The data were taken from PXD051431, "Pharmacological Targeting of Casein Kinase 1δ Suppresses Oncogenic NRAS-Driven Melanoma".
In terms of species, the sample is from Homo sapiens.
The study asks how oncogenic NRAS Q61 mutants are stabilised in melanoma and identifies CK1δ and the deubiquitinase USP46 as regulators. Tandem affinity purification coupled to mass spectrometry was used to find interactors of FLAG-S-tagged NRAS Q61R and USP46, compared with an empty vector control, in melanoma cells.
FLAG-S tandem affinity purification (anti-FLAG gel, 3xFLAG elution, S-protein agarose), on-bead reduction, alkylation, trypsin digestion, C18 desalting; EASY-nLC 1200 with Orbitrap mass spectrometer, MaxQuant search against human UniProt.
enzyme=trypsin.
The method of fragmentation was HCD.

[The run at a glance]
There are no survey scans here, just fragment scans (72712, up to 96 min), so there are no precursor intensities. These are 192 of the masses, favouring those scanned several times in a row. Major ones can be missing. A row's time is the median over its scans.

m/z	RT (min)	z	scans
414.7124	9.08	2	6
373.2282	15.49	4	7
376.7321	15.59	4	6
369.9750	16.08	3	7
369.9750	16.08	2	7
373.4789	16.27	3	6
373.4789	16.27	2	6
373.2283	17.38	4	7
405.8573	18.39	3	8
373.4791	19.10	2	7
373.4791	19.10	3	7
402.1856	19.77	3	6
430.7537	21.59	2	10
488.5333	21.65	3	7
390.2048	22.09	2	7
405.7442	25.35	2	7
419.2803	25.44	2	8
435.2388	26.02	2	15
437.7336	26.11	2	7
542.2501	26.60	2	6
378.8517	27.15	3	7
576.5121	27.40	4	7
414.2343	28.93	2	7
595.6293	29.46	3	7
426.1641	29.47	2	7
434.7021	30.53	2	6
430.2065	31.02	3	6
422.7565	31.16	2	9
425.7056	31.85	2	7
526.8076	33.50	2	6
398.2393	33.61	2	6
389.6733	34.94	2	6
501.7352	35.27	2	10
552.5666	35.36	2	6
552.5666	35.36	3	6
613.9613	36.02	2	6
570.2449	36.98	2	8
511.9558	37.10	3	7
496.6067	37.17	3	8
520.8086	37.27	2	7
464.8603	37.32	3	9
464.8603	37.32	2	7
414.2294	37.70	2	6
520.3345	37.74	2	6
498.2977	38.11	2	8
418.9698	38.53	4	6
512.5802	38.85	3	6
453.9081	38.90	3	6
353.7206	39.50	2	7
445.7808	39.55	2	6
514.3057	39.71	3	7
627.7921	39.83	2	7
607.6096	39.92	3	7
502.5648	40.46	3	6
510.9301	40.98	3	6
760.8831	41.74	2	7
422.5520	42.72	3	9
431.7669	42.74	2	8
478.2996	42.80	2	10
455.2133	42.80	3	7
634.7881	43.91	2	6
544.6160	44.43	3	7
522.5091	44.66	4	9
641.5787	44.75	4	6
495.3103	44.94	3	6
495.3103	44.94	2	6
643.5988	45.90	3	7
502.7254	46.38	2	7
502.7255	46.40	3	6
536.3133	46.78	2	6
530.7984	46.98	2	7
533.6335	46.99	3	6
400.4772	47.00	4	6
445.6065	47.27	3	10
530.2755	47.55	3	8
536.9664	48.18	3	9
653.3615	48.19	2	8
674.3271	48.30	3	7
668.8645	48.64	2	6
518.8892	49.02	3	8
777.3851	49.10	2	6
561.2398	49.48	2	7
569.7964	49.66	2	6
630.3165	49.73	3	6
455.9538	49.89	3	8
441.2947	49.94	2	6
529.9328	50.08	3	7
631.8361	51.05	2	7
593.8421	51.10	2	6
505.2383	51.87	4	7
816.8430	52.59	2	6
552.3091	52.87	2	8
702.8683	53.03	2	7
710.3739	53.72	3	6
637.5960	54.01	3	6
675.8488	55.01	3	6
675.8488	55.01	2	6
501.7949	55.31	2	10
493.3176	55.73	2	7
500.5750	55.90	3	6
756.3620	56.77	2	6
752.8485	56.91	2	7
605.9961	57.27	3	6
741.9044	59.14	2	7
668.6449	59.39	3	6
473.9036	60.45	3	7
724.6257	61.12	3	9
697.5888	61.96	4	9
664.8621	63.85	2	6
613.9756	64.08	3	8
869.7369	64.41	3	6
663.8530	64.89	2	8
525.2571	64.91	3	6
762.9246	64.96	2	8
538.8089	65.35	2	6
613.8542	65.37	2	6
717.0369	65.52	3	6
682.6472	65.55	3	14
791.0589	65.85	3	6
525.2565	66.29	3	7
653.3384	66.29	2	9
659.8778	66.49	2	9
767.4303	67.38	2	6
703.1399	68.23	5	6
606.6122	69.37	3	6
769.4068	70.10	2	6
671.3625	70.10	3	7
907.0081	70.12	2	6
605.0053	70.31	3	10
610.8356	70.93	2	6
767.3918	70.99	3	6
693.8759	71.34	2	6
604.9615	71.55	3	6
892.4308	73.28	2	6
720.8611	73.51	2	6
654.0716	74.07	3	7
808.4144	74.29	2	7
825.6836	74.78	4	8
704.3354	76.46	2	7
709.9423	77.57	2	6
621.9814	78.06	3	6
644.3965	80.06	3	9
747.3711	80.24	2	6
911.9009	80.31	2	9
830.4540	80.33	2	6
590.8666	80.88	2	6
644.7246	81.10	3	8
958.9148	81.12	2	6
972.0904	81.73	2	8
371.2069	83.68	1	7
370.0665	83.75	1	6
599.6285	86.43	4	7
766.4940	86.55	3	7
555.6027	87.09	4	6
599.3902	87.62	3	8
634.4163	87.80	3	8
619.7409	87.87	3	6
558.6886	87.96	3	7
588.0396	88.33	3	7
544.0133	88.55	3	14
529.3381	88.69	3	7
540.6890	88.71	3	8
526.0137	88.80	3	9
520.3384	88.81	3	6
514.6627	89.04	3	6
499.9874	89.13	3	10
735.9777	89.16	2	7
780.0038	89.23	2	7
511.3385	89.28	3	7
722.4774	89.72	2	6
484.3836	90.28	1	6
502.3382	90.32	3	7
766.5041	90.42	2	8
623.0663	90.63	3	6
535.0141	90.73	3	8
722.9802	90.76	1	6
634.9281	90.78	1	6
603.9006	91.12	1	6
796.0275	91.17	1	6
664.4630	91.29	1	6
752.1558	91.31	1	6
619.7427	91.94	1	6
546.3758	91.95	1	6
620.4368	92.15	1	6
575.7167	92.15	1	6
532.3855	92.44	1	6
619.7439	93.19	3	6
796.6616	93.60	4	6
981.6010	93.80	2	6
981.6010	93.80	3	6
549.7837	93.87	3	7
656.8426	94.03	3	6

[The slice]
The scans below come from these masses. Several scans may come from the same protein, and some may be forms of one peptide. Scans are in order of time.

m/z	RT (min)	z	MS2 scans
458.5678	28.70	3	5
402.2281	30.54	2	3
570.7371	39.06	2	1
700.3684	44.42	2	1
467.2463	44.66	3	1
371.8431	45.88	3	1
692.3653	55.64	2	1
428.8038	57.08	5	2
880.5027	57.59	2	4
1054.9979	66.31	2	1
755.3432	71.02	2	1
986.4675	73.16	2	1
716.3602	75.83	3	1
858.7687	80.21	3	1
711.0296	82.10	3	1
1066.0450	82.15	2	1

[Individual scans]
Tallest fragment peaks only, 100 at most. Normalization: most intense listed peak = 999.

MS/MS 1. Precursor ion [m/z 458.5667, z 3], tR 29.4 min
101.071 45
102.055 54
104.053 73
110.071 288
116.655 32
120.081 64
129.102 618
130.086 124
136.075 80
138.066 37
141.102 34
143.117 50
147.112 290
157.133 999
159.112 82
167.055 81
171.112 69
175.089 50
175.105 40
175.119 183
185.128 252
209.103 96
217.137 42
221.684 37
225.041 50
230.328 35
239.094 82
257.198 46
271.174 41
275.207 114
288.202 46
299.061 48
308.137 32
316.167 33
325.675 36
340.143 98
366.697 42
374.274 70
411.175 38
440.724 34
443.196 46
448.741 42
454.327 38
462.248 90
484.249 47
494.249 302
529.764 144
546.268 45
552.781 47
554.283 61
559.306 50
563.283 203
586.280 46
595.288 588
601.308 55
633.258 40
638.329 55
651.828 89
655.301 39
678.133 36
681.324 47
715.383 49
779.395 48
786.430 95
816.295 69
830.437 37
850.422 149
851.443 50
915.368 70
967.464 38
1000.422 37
Interpretation: ALMAHAM[Oxidation]EEVKK
P(correct): 0.99
Runners-up: none
Protein: KH domain-containing, RNA-binding, signal transduction-associated protein 1 (KHDRBS1, Q07666)
Interpreted peaks: {"Imm-E": 102.055, "Imm-M": 104.053, "Imm-H": 110.071, "y1-H2O": 129.102, "y1-NH3": 130.086, "y1": 147.112, "a2": 157.133, "b2": 185.128, "AH internal": 209.103, "y2-H2O": 257.198, "y2": 275.207, "b3": 316.167, "MAH internal": 340.143, "y3": 374.274, "y8-CH4SO(2+)": 462.248, "y8(2+)": 494.249, "y9(2+)": 529.764, "y10-H2O(2+)": 586.280, "y10(2+)": 595.288, "y11(2+)": 651.828, "y6": 779.395, "y7-CH4SO": 786.430, "y7": 850.422, "b9": 1000.422}

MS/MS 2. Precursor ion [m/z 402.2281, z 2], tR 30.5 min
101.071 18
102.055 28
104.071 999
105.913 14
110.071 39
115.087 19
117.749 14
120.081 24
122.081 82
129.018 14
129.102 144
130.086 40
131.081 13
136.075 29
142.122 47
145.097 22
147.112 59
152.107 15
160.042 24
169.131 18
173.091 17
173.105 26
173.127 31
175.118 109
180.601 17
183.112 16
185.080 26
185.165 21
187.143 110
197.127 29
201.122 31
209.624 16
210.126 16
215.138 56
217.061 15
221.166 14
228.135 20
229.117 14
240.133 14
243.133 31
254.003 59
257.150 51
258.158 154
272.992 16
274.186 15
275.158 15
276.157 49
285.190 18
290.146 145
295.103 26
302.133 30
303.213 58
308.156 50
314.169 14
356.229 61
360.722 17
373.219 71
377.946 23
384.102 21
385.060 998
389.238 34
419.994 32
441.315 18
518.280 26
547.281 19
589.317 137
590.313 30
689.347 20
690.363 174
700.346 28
Interpretation: LTAEIEK
P(correct): 0.99
Runners-up: none
Protein: KH domain-containing, RNA-binding, signal transduction-associated protein 1 (KHDRBS1, Q07666) (or a close relative)
Interpreted peaks: {"Imm-E": 102.055, "y1-H2O": 129.102, "y1-NH3": 130.086, "y1": 147.112, "a2": 187.143, "b2-H2O": 197.127, "b2": 215.138, "y2": 276.157, "y3": 389.238, "y4": 518.280, "y5": 589.317, "y6": 690.363}

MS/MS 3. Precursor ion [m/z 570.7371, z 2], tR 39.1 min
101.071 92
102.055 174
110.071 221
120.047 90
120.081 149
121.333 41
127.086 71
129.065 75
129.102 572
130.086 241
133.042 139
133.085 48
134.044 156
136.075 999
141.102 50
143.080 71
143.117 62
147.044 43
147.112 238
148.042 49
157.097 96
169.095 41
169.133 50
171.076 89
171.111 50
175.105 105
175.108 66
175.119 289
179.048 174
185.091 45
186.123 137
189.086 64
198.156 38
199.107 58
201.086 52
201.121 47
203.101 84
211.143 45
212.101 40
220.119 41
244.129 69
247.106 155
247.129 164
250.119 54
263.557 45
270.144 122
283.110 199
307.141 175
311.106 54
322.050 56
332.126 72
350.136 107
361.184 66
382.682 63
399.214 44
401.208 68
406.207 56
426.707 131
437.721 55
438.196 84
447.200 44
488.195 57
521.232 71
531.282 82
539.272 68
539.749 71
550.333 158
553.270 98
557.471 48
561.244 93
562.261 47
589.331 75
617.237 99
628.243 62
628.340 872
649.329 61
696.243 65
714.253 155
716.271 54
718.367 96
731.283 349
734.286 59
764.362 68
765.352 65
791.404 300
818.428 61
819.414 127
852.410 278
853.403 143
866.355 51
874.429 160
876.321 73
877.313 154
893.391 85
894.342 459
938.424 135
Interpretation: KDDEENYLD
P(correct): 0.99
Runners-up: none
Protein: KH domain-containing, RNA-binding, signal transduction-associated protein 1 (KHDRBS1, Q07666)
Interpreted peaks: {"Imm-E": 102.055, "y1": 134.044, "Imm-Y": 136.075, "b2": 244.129, "y2": 247.129, "b4": 488.195, "b5": 617.237, "b6-NH3": 714.253, "b6": 731.283, "b7-NH3": 877.313, "b7": 894.342}

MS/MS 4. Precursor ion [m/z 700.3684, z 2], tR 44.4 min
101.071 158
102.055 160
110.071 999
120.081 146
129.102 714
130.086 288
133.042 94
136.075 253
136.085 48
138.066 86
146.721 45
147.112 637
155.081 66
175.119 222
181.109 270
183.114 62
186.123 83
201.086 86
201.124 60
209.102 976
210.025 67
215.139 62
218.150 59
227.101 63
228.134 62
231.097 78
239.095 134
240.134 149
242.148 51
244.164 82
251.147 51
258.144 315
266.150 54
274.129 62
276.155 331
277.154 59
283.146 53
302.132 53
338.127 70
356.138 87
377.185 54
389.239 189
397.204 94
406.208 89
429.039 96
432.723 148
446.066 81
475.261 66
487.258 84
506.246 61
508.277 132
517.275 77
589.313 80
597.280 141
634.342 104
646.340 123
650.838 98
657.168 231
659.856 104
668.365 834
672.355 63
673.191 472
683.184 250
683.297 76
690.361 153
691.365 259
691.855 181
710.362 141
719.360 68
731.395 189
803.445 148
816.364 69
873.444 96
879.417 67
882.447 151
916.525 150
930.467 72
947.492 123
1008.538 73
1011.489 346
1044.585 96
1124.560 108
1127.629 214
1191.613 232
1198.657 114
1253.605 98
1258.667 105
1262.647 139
Compared with scan 2, the neutral mass is about 596.28 Da heavier. Recurring here: that scan's y1, y2, y3, y5 and y6.
Interpretation: HAM[Oxidation]QLLTAEIEK
P(correct): 0.99
Runners-up: none
Protein: KH domain-containing, RNA-binding, signal transduction-associated protein 1 (KHDRBS1, Q07666)
Interpreted peaks: {"Imm-Q": 101.071, "Imm-E": 102.055, "Imm-H": 110.071, "y1-H2O": 129.102, "y1-NH3": 130.086, "y1": 147.112, "a2": 181.109, "AE internal": 201.086, "b2": 209.102, "LT internal": 215.139, "QL internal": 242.148, "y2-H2O": 258.144, "y2": 276.155, "TAE internal": 302.132, "b3-H2O": 338.127, "b3": 356.138, "y3": 389.239, "b7-H2O(2+)": 397.204, "b7(2+)": 406.208, "b8-H2O(2+)": 432.723, "b9(2+)": 506.246, "y5": 589.313, "b5": 597.280, "precursor-CH4SO(2+)": 668.365, "y6-H2O": 672.355, "y6": 690.361, "precursor-H2O(2+)": 691.365, "precursor-NH3(2+)": 691.855, "b6": 710.362, "y7": 803.445, "b8": 882.447, "y8": 916.525, "b9-CH4SO": 947.492, "b9": 1011.489, "y9": 1044.585, "b10": 1124.560, "y10-CH4SO": 1127.629, "y10": 1191.613, "y11-CH4SO": 1198.657, "b11": 1253.605, "y11": 1262.647}

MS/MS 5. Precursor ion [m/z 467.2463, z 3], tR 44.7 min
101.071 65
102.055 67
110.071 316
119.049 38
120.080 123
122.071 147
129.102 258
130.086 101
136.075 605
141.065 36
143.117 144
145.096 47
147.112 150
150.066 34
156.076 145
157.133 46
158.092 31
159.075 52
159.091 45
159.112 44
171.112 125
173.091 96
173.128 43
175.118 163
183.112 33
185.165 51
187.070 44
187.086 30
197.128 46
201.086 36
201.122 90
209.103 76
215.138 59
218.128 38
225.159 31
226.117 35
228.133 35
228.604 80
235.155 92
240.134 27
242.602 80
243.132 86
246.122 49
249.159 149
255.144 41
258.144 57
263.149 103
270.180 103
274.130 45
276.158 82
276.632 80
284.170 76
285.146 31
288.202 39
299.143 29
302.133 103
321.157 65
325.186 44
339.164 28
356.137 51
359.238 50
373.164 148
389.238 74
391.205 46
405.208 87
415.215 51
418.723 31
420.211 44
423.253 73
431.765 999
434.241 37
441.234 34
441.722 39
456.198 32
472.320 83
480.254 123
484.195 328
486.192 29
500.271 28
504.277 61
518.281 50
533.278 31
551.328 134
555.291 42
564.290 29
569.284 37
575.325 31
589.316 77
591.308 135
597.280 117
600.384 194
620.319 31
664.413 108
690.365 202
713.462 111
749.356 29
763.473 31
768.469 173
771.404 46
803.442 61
Same neutral mass as scan 4, at another charge and at about the same time. Recurring here: that scan's b3, b5, y1, y2, y3, y5, y6 and y7.
Interpretation: HAM[Oxidation]QLLTAEIEK
P(correct): 0.99
Runners-up: none
Protein: KH domain-containing, RNA-binding, signal transduction-associated protein 1 (KHDRBS1, Q07666)
Interpreted peaks: {"Imm-Q": 101.071, "Imm-E": 102.055, "Imm-H": 110.071, "y1-H2O": 129.102, "y1-NH3": 130.086, "y1": 147.112, "b2": 209.103, "b4(2+)": 242.602, "y2-H2O": 258.144, "y2": 276.158, "b5(2+)": 299.143, "TAE internal": 302.133, "b3": 356.137, "y3": 389.238, "LTAE internal": 415.215, "b8(2+)": 441.722, "a4": 456.198, "b4": 484.195, "y4-H2O": 500.271, "y4": 518.281, "b5-CH4SO": 533.278, "a5": 569.284, "y5": 589.316, "b5": 597.280, "y6": 690.365, "y7": 803.442}

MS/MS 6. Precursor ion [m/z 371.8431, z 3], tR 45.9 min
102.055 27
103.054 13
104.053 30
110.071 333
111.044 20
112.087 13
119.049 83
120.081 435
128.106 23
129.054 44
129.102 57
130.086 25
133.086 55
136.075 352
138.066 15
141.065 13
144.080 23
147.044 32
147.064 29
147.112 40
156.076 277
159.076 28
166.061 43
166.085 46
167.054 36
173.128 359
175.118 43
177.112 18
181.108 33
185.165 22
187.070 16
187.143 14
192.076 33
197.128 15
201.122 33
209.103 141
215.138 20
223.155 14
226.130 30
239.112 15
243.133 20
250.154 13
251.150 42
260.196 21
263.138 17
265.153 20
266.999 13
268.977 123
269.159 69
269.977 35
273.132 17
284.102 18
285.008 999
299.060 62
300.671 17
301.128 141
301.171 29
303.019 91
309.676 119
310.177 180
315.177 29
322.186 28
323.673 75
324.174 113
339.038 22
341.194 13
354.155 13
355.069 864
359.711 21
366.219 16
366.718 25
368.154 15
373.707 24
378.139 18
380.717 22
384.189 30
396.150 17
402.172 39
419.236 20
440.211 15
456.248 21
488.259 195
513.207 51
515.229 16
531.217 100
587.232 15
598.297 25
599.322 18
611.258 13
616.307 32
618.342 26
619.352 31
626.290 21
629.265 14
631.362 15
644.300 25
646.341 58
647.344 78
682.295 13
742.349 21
Interpretation: YAHLNMDLH
P(correct): 0.95
Runners-up: none
Protein: KH domain-containing, RNA-binding, signal transduction-associated protein 1 (KHDRBS1, Q07666)
Interpreted peaks: {"Imm-M": 104.053, "Imm-H": 110.071, "Imm-Y": 136.075, "y1-H2O": 138.066, "y1": 156.076, "b4(2+)": 243.133, "y2-H2O": 251.150, "y2": 269.159, "b3-H2O": 354.155, "y3": 384.189, "y7(2+)": 440.211, "y4": 515.229, "y5-H2O": 611.258, "y5": 629.265, "y6": 742.349}

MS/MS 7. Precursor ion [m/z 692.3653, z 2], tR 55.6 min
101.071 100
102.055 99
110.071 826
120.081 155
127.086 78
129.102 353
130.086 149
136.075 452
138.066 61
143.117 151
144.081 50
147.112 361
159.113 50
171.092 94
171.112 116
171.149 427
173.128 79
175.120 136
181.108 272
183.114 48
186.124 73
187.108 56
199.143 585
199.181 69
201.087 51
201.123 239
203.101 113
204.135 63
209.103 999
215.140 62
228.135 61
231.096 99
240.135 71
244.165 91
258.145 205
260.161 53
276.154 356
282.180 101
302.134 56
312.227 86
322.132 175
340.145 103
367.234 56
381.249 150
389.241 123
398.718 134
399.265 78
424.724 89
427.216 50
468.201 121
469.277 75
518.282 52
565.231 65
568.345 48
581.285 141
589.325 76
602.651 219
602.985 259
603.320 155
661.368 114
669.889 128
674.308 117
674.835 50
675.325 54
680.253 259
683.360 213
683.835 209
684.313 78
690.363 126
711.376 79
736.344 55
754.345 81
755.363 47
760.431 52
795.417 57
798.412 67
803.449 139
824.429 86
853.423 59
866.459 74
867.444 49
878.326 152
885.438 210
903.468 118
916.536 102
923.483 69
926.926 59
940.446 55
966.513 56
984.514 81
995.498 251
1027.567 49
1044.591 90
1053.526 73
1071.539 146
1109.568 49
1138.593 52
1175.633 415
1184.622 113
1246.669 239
Compared with scan 5, this peptide measures about 16.00 Da lighter. Recurring here: scan 5's b2, y1, y2, y3, y4, y5, y6 and y7. Moved by the same mass: scan 5's b4 to 468.201, b5 to 581.285.
Interpretation: HAMQLLTAEIEK
P(correct): 0.99
Runners-up: none
Protein: KH domain-containing, RNA-binding, signal transduction-associated protein 1 (KHDRBS1, Q07666)
Interpreted peaks: {"Imm-Q": 101.071, "Imm-E": 102.055, "Imm-H": 110.071, "y1-H2O": 129.102, "y1-NH3": 130.086, "y1": 147.112, "a2": 181.108, "AE internal": 201.087, "b2": 209.103, "LT internal": 215.140, "y2-H2O": 258.145, "y2": 276.154, "TAE internal": 302.134, "b3-H2O": 322.132, "b3": 340.145, "y3": 389.241, "b8-H2O(2+)": 424.724, "b4": 468.201, "y4": 518.282, "b5": 581.285, "y5": 589.325, "precursor-H2O(2+)": 683.360, "y6": 690.363, "b7": 795.417, "y7": 803.449, "b8": 866.459, "y8": 916.536, "b9": 995.498, "y9-NH3": 1027.567, "y9": 1044.591, "y10": 1175.633, "y11": 1246.669}

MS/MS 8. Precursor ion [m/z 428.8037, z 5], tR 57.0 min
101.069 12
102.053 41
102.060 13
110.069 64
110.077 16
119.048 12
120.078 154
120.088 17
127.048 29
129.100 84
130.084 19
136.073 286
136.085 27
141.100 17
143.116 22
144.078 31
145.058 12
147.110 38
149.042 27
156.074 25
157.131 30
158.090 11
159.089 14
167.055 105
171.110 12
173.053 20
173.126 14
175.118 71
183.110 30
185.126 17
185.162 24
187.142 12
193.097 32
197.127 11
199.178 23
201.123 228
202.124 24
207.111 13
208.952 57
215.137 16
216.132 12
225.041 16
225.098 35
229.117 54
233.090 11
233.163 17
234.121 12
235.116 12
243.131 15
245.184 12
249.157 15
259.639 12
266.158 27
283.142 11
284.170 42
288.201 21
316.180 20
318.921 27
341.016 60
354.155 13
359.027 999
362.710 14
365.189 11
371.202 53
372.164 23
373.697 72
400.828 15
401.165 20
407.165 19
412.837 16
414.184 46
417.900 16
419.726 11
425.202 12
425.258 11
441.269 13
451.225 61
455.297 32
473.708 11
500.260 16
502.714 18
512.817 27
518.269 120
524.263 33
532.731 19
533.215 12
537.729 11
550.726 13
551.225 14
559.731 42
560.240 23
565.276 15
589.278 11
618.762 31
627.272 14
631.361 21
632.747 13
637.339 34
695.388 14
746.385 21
Interpretation: GDSKKDDEENYLDLFSHK
P(correct): 0.99
Runners-up: none
Protein: KH domain-containing, RNA-binding, signal transduction-associated protein 1 (KHDRBS1, Q07666)
Interpreted peaks: {"Imm-E": 102.053, "Imm-H": 110.069, "Imm-F": 120.078, "Imm-Y": 136.073, "a2": 145.058, "y1": 147.110, "b2": 173.053, "y4(2+)": 259.639, "y2-H2O": 266.158, "y2": 284.170, "y5(2+)": 316.180, "FSH-H2O internal": 354.155, "y3": 371.202, "FSH internal": 372.164, "y6(2+)": 373.697, "precursor-H2O(5+)": 425.202, "y4-H2O": 500.260, "b9(2+)": 502.714, "y4": 518.269, "b10-H2O(2+)": 550.726, "b10-NH3(2+)": 551.225, "b10(2+)": 559.731, "y5": 631.361, "b11-NH3(2+)": 632.747, "y6": 746.385}

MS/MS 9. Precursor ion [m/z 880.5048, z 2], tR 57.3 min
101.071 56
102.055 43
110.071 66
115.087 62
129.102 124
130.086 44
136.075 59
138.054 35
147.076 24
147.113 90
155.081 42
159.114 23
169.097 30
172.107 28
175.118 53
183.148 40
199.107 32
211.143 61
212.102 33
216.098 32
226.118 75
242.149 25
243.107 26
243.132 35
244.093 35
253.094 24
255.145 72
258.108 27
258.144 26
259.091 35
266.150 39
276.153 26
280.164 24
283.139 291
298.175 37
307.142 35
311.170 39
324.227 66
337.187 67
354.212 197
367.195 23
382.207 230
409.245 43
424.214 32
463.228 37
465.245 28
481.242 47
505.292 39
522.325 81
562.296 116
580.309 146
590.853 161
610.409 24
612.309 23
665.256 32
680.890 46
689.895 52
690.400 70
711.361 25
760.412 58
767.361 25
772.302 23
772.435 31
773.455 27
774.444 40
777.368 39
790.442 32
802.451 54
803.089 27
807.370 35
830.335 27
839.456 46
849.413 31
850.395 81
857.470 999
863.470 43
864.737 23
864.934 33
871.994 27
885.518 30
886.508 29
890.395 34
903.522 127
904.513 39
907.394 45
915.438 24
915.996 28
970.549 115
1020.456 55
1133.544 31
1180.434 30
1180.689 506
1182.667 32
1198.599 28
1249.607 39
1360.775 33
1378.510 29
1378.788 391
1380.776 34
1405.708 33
Interpretation: VGGPAPTPLLPPSATASVK
P(correct): 0.99
Runners-up: none
Protein: KH domain-containing, RNA-binding, signal transduction-associated protein 1 (KHDRBS1, Q07666)
Interpreted peaks: {"a2": 129.102, "y1-NH3": 130.086, "y1": 147.113, "GP internal": 155.081, "PA internal": 169.097, "PL-CO internal": 183.148, "PT internal": 199.107, "PL internal": 211.143, "GGP internal": 212.102, "GPA internal": 226.118, "ASV internal": 258.144, "PAP internal": 266.150, "GGPA internal": 283.139, "b4": 311.170, "PLL internal": 324.227, "a5": 354.212, "PAPT internal": 367.195, "b5": 382.207, "PTPL internal": 409.245, "y5": 505.292, "PTPLL internal": 522.325, "b7-H2O": 562.296, "b7": 580.309, "y12(2+)": 590.853, "y14-H2O(2+)": 680.890, "y14(2+)": 689.895, "y14(2+) iso1": 690.400, "y8": 760.412, "b9-H2O": 772.435, "b9": 790.442, "y17(2+)": 802.451, "y9-H2O": 839.456, "y9": 857.470, "precursor-NH3(2+)": 871.994, "b10-H2O": 885.518, "b10": 903.522, "y10": 970.549, "y12": 1180.689, "y14-H2O": 1360.775, "y14": 1378.788}

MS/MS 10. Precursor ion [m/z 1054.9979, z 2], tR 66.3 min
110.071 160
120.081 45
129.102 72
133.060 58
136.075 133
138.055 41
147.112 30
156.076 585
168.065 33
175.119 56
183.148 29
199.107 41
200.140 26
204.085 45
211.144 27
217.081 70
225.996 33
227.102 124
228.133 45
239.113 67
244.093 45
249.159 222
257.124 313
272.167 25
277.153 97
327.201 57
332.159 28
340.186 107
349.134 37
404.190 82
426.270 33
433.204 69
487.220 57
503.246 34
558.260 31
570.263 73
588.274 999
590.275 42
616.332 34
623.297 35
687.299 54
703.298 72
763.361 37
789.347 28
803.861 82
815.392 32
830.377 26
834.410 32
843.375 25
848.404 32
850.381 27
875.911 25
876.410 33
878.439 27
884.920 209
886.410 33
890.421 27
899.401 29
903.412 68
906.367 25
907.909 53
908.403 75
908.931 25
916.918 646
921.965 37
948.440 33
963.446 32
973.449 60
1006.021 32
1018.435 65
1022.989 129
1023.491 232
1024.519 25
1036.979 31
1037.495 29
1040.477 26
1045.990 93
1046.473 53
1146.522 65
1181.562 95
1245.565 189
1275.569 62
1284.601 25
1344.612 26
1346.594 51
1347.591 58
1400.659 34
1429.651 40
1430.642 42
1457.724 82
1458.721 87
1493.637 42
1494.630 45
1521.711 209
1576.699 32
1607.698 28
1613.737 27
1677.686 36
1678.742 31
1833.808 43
Interpretation: YLPELM[Oxidation]AEKDSLDPSFTH
P(correct): 0.99
Runners-up: none
Protein: KH domain-containing, RNA-binding, signal transduction-associated protein 1 (KHDRBS1, Q07666) (or a close relative)
Interpreted peaks: {"Imm-H": 110.071, "Imm-F": 120.081, "Imm-Y": 136.075, "y1": 156.076, "LP-CO internal": 183.148, "PE-CO internal": 199.107, "LP internal": 211.144, "PE internal": 227.102, "y2-H2O": 239.113, "a2": 249.159, "y2": 257.124, "b2": 277.153, "LM[Oxidation]A internal": 332.159, "LPE internal": 340.186, "y3": 404.190, "PSFT internal": 433.204, "PELM[Oxidation] internal": 487.220, "b4": 503.246, "y5-H2O": 570.263, "y5": 588.274, "b5": 616.332, "PELM[Oxidation]AE internal": 687.299, "y6": 703.298, "b6": 763.361, "y14(2+)": 803.861, "b7": 834.410, "y16-CH4SO(2+)": 884.920, "y8": 903.412, "y16-H2O(2+)": 907.909, "y16-NH3(2+)": 908.403, "y16(2+)": 916.918, "b8": 963.446, "y17(2+)": 973.449, "y9": 1018.435, "precursor-CH4SO(2+)": 1022.989, "precursor-CH4SO(2+) iso1": 1023.491, "precursor-H2O(2+)": 1045.990, "precursor-NH3(2+)": 1046.473, "y10": 1146.522, "y11": 1275.569, "y12": 1346.594, "y12 iso1": 1347.591, "y13-CH4SO": 1429.651, "y13-CH4SO iso1": 1430.642, "y13": 1493.637, "y13 iso1": 1494.630, "b13": 1521.711}

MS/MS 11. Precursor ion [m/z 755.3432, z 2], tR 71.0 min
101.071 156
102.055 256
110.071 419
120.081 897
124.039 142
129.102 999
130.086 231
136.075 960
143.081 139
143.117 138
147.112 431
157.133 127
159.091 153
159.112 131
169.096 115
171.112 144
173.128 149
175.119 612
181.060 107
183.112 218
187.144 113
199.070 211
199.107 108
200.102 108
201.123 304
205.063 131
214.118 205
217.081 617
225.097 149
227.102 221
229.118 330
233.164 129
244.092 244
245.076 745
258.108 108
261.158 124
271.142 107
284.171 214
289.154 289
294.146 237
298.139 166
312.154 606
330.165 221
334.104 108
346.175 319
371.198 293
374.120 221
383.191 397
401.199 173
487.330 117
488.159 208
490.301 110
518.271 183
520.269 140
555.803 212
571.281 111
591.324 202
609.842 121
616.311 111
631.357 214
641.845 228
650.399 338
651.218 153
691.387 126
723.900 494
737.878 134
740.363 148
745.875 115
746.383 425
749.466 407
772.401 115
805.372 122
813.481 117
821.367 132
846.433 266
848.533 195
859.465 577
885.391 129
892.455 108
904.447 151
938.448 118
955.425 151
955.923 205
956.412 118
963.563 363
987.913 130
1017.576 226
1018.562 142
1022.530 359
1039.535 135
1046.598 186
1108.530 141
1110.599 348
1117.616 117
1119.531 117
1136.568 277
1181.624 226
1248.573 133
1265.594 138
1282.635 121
Relative to scan 8, the neutral mass is about 630.31 Da lighter. Recurring here: that scan's y1, y2, y3, y4, y5 and y6.
Interpretation: DEENYLDLFSHK
P(correct): 0.99
Runners-up: none
Protein: KH domain-containing, RNA-binding, signal transduction-associated protein 1 (KHDRBS1, Q07666)
Interpreted peaks: {"Imm-E": 102.055, "Imm-H": 110.071, "Imm-F": 120.081, "y1-H2O": 129.102, "y1-NH3": 130.086, "Imm-Y": 136.075, "y1": 147.112, "a2": 217.081, "b2": 245.076, "y2": 284.171, "y3": 371.198, "b3": 374.120, "b4": 488.159, "y4": 518.271, "y5": 631.357, "b5": 651.218, "y6": 746.383, "y7": 859.465, "y8": 1022.530, "y9-NH3": 1119.531, "y9": 1136.568, "y10-NH3": 1248.573, "y10": 1265.594}

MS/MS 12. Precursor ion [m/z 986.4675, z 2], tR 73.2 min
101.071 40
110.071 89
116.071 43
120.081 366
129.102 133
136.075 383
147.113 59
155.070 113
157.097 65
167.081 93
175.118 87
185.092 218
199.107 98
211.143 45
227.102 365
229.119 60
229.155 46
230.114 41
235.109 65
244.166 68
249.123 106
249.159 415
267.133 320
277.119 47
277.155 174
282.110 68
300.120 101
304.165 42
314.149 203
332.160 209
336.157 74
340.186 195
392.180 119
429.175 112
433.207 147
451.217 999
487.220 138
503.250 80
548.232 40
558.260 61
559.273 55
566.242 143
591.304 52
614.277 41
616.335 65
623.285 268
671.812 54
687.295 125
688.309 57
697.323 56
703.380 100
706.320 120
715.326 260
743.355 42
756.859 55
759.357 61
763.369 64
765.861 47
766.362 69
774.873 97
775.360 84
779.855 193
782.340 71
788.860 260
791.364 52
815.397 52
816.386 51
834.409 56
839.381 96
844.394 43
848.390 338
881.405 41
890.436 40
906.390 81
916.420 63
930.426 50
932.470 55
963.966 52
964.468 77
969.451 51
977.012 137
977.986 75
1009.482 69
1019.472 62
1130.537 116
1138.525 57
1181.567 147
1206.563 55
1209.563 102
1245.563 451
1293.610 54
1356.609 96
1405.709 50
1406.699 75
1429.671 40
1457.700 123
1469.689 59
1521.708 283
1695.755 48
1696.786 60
Compared with scan 10, this peptide measures about 137.06 Da lighter. The peaks in common include that scan's b2, b4, b5, b6, b7 and b13. Shifted by that mass: that scan's y3 to 267.133 (y2 here), y5 to 451.217 (y4 here), y6 to 566.242 (y5 here), y8 to 766.362 (y7 here), y10 to 1009.482 (y9 here).
Interpretation: YLPELM[Oxidation]AEKDSLDPSFT
P(correct): 0.99
Runners-up: none
Protein: KH domain-containing, RNA-binding, signal transduction-associated protein 1 (KHDRBS1, Q07666) (or a close relative)
Interpreted peaks: {"Imm-F": 120.081, "Imm-Y": 136.075, "PS-CO internal": 157.097, "PS-H2O internal": 167.081, "PS internal": 185.092, "PE-CO internal": 199.107, "LP internal": 211.143, "PE internal": 227.102, "LD internal": 229.119, "SF internal": 235.109, "y2-H2O": 249.123, "a2": 249.159, "y2": 267.133, "b2": 277.155, "DPS-H2O internal": 282.110, "DPS internal": 300.120, "PSF-H2O internal": 314.149, "PSF internal": 332.160, "y3-H2O": 336.157, "LPE internal": 340.186, "y4-H2O": 433.207, "y4": 451.217, "PELM[Oxidation] internal": 487.220, "b4": 503.250, "y5-H2O": 548.232, "PELM[Oxidation]A internal": 558.260, "y5": 566.242, "b5": 616.335, "b6": 763.369, "y7": 766.362, "y14-NH3(2+)": 791.364, "b7-H2O": 816.386, "b7": 834.409, "y15-H2O(2+)": 839.381, "b15-H2O(2+)": 844.394, "y15(2+)": 848.390, "y8": 881.405, "y9": 1009.482, "y10": 1138.525, "b10": 1206.563, "y11": 1209.563, "b11": 1293.610, "y12": 1356.609, "b12": 1406.699, "y13": 1469.689, "b13": 1521.708, "y15": 1695.755}

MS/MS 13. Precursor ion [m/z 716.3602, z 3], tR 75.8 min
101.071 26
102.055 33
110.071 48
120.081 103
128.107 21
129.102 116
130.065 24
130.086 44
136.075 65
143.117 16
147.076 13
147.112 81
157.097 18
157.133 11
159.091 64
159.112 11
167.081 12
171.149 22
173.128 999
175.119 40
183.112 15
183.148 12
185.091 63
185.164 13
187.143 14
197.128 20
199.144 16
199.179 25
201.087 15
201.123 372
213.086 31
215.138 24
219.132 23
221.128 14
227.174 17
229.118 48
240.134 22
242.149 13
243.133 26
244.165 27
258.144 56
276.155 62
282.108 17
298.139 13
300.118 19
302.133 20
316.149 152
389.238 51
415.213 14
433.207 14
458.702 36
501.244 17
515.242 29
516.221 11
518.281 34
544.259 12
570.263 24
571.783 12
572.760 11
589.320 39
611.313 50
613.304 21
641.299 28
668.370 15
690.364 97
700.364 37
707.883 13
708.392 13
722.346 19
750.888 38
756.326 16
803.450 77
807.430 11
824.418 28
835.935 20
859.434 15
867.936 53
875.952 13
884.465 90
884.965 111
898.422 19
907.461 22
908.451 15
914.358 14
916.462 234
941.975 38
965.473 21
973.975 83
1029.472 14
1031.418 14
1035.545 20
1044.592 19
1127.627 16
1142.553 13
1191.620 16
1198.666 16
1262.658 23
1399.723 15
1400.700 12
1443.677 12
Relative to scan 4, the neutral mass is about 747.34 Da heavier. Recurring here: that scan's y2, y3, y5, y6, y7, y9, y10 and y11.
Interpretation: SLDPSFTHAM[Oxidation]QLLTAEIEK
P(correct): 0.99
Runners-up: none
Protein: KH domain-containing, RNA-binding, signal transduction-associated protein 1 (KHDRBS1, Q07666)
Interpreted peaks: {"Imm-Q": 101.071, "Imm-E": 102.055, "Imm-H": 110.071, "Imm-F": 120.081, "y1-H2O": 129.102, "y1-NH3": 130.086, "y1": 147.112, "PS-CO internal": 157.097, "PS-H2O internal": 167.081, "a2": 173.128, "b2-H2O": 183.112, "PS internal": 185.091, "LT-CO internal": 187.143, "LT-H2O internal": 197.128, "LL-CO internal": 199.179, "AE internal": 201.087, "b2": 201.123, "DP internal": 213.086, "LT internal": 215.138, "LL internal": 227.174, "LD internal": 229.118, "QL internal": 242.149, "EI internal": 243.133, "y2-H2O": 258.144, "y2": 276.155, "DPS-H2O internal": 282.108, "b3-H2O": 298.139, "DPS internal": 300.118, "TAE internal": 302.133, "b3": 316.149, "y3": 389.238, "PSFT internal": 433.207, "y4": 518.281, "PSFTH internal": 570.263, "y5": 589.320, "y16(3+)": 611.313, "PSFTHA internal": 641.299, "y12-CH4SO(2+)": 668.370, "y6": 690.364, "y12(2+)": 700.364, "y13(2+)": 750.888, "y7": 803.450, "y14(2+)": 824.418, "y15-CH4SO(2+)": 835.935, "y15(2+)": 867.936, "y16-CH4SO(2+)": 884.465, "y16-CH4SO(2+) iso1": 884.965, "y16-H2O(2+)": 907.461, "y16(2+)": 916.462, "y17-CH4SO(2+)": 941.975, "y17-NH3(2+)": 965.473, "y17(2+)": 973.975, "y9": 1044.592, "y10-CH4SO": 1127.627, "y10": 1191.620, "y11-CH4SO": 1198.666, "y11": 1262.658, "y12": 1399.723}

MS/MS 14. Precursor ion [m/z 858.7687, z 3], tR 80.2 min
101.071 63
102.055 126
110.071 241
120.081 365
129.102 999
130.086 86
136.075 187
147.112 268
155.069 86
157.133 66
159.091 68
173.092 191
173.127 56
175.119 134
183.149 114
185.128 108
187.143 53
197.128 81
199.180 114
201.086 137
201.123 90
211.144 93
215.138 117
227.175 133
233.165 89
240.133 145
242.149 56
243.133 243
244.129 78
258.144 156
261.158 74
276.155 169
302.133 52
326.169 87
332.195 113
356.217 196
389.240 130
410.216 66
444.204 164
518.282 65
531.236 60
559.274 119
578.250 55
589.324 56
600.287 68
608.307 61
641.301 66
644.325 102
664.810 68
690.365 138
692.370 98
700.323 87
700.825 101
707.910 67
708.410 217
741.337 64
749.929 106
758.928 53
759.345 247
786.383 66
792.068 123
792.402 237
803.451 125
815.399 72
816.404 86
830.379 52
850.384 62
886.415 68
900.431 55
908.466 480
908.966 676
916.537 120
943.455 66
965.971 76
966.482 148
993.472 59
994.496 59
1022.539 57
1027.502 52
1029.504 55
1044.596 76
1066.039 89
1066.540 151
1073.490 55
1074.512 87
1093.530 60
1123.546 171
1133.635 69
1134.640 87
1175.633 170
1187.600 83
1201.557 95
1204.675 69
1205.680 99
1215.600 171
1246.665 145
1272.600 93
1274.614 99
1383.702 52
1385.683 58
Relative to scan 7, this peptide measures about 1190.57 Da heavier. The peaks in common include that scan's y4, y5, y6, y7, y8, y9, y10 and y11.
Interpretation: AEKDSLDPSFTHAMQLLTAEIEK
P(correct): 0.99
Runners-up: none
Protein: KH domain-containing, RNA-binding, signal transduction-associated protein 1 (KHDRBS1, Q07666)
Interpreted peaks: {"Imm-Q": 101.071, "Imm-E": 102.055, "Imm-H": 110.071, "Imm-F": 120.081, "y1-H2O": 129.102, "y1-NH3": 130.086, "y1": 147.112, "a2": 173.092, "b2": 201.086, "y2-H2O": 258.144, "y2": 276.155, "TAE internal": 302.133, "LDP internal": 326.169, "y3": 389.240, "b4": 444.204, "y4": 518.282, "b5": 531.236, "y5": 589.324, "PSFTHA internal": 641.301, "b6": 644.325, "b12(2+)": 664.810, "y6": 690.365, "y12(2+)": 692.370, "b13(2+)": 700.323, "b13(2+) iso1": 700.825, "b7-H2O": 741.337, "b7": 759.345, "y21(3+)": 792.068, "y21(3+) iso1": 792.402, "y7": 803.451, "b16(2+)": 886.415, "y16(2+)": 908.466, "y16(2+) iso1": 908.966, "y8": 916.537, "b9": 943.455, "y17(2+)": 965.971, "b18(2+)": 993.472, "y18(2+)": 1022.539, "y9": 1044.596, "y19(2+)": 1066.039, "y19(2+) iso1": 1066.540, "b10-NH3": 1073.490, "b20(2+)": 1093.530, "y20(2+)": 1123.546, "y10": 1175.633, "y21(2+)": 1187.600, "y11": 1246.665}

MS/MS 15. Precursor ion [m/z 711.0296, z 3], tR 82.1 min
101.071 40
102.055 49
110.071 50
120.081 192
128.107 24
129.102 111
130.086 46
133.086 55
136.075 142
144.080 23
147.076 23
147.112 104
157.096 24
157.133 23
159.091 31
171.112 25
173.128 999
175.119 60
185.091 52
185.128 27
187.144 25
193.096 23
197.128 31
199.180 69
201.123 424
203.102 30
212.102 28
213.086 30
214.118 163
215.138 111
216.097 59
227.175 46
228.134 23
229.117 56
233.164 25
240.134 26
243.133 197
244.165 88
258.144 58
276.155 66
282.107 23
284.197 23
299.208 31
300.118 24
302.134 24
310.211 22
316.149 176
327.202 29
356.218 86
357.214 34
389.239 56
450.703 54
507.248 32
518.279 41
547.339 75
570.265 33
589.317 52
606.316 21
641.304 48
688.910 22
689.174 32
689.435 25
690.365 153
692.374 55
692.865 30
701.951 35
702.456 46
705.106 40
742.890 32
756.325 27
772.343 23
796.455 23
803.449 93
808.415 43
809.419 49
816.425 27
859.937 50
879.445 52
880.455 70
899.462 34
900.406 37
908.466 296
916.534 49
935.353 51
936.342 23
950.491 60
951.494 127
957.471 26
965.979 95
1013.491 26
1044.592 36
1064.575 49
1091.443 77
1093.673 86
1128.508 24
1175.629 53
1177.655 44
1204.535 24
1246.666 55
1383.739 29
Compared with scan 13, this peptide measures about 15.99 Da lighter. Recurring here: that scan's y1, y2, y3, y4, y5, y6, y7 and y9. Moved by the same mass, divided by the ion's charge: scan 13's y10 to 1175.629, y11 to 1246.666, y13(2+) to 742.890, y14(2+) to 816.425, y15(2+) to 859.937.
Interpretation: SLDPSFTHAMQLLTAEIEK
P(correct): 0.99
Runners-up: none
Protein: KH domain-containing, RNA-binding, signal transduction-associated protein 1 (KHDRBS1, Q07666)
Interpreted peaks: {"Imm-Q": 101.071, "Imm-E": 102.055, "Imm-H": 110.071, "Imm-F": 120.081, "y1-H2O": 129.102, "y1-NH3": 130.086, "y1": 147.112, "PS-CO internal": 157.096, "a2": 173.128, "PS internal": 185.091, "LT-CO internal": 187.144, "LT-H2O internal": 197.128, "LL-CO internal": 199.180, "b2": 201.123, "DP internal": 213.086, "LT internal": 215.138, "LL internal": 227.175, "LD internal": 229.117, "EI internal": 243.133, "y2-H2O": 258.144, "y2": 276.155, "DPS-H2O internal": 282.107, "DPS internal": 300.118, "TAE internal": 302.134, "b3": 316.149, "y3": 389.239, "y4": 518.279, "PSFTH internal": 570.265, "y5": 589.317, "PSFTHA internal": 641.304, "y6": 690.365, "y13(2+)": 742.890, "y7": 803.449, "y14(2+)": 816.425, "y15(2+)": 859.937, "y16-H2O(2+)": 899.462, "y16(2+)": 908.466, "y8": 916.534, "y17-NH3(2+)": 957.471, "y17(2+)": 965.979, "y9": 1044.592, "y10": 1175.629, "y11": 1246.666}

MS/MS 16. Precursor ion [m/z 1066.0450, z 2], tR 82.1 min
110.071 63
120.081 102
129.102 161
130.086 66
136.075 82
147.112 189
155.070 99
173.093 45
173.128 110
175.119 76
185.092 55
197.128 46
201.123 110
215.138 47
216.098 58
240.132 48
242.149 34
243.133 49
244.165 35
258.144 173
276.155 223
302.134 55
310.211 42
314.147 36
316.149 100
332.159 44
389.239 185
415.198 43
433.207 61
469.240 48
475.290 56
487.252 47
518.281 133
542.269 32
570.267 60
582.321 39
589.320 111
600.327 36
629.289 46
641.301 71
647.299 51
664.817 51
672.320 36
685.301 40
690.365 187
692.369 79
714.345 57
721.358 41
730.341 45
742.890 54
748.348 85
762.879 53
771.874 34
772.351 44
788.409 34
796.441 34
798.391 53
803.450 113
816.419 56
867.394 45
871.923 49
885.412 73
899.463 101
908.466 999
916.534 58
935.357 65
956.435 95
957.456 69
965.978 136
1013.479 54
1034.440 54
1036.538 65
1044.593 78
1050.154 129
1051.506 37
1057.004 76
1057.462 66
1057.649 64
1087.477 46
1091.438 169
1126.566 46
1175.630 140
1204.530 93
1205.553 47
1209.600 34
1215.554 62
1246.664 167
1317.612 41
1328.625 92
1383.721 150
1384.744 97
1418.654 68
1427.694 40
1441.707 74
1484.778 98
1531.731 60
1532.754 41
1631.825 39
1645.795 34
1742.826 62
The same neutral mass as scan 15, at another charge and at about the same time. Recurring here: scan 15's y8, y9, y10, y11, y13(2+), y14(2+), y16(2+) and y17(2+).
Interpretation: SLDPSFTHAMQLLTAEIEK
P(correct): 0.99
Runners-up: none
Protein: KH domain-containing, RNA-binding, signal transduction-associated protein 1 (KHDRBS1, Q07666)
Interpreted peaks: {"Imm-H": 110.071, "Imm-F": 120.081, "y1-H2O": 129.102, "y1-NH3": 130.086, "y1": 147.112, "TA internal": 173.093, "a2": 173.128, "PS internal": 185.092, "LT-H2O internal": 197.128, "b2": 201.123, "LT internal": 215.138, "QL internal": 242.149, "EI internal": 243.133, "y2-H2O": 258.144, "y2": 276.155, "TAE internal": 302.134, "PSF-H2O internal": 314.147, "b3": 316.149, "PSF internal": 332.159, "y3": 389.239, "PSFT internal": 433.207, "y4": 518.281, "PSFTH internal": 570.267, "y5": 589.320, "b6-H2O": 629.289, "PSFTHA internal": 641.301, "b6": 647.299, "b12(2+)": 664.817, "y6": 690.365, "y12(2+)": 692.369, "b13(2+)": 721.358, "b7-H2O": 730.341, "y13(2+)": 742.890, "b7": 748.348, "b14-H2O(2+)": 762.879, "b14(2+)": 771.874, "b15-H2O(2+)": 798.391, "y7": 803.450, "y14(2+)": 816.419, "b8-H2O": 867.394, "b16(2+)": 871.923, "b8": 885.412, "y16-H2O(2+)": 899.463, "y16(2+)": 908.466, "y8": 916.534, "b9": 956.435, "y17-NH3(2+)": 957.456, "y17(2+)": 965.978, "y9": 1044.593, "b10": 1087.477, "y10": 1175.630, "b11": 1215.554, "y11": 1246.664, "b12": 1328.625, "y12": 1383.721, "b13": 1441.707, "y13": 1484.778, "y14": 1631.825, "b16": 1742.826}

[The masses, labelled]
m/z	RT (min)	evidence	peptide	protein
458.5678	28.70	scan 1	ALMAHAM[Oxidation]EEVKK	KHDRBS1
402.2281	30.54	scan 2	LTAEIEK	KHDRBS1 (or a close relative)
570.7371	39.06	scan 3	KDDEENYLD	KHDRBS1
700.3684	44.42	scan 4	HAM[Oxidation]QLLTAEIEK	KHDRBS1
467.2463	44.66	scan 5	HAM[Oxidation]QLLTAEIEK	KHDRBS1
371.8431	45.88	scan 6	YAHLNMDLH	KHDRBS1
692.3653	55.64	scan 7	HAMQLLTAEIEK	KHDRBS1
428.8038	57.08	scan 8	GDSKKDDEENYLDLFSHK	KHDRBS1
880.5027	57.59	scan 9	VGGPAPTPLLPPSATASVK	KHDRBS1
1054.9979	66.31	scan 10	YLPELM[Oxidation]AEKDSLDPSFTH	KHDRBS1 (or a close relative)
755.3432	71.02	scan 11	DEENYLDLFSHK	KHDRBS1
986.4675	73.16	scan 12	YLPELM[Oxidation]AEKDSLDPSFT	KHDRBS1 (or a close relative)
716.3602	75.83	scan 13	SLDPSFTHAM[Oxidation]QLLTAEIEK	KHDRBS1
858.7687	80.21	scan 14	AEKDSLDPSFTHAMQLLTAEIEK	KHDRBS1
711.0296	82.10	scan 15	SLDPSFTHAMQLLTAEIEK	KHDRBS1
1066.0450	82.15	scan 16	SLDPSFTHAMQLLTAEIEK	KHDRBS1

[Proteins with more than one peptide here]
- Scans 1, 2, 3, 4, 5, 6, 7, 8, 9, 10, 11, 12, 13, 14, 15 and 16: 12 peptides of KH domain-containing, RNA-binding, signal transduction-associated protein 1 (KHDRBS1, Q07666). These scans cover residues 78-96, 103-131, 135-152, 220-228 and 242-253 of its 443 residues. 3 of the peptides could also come from a close relative.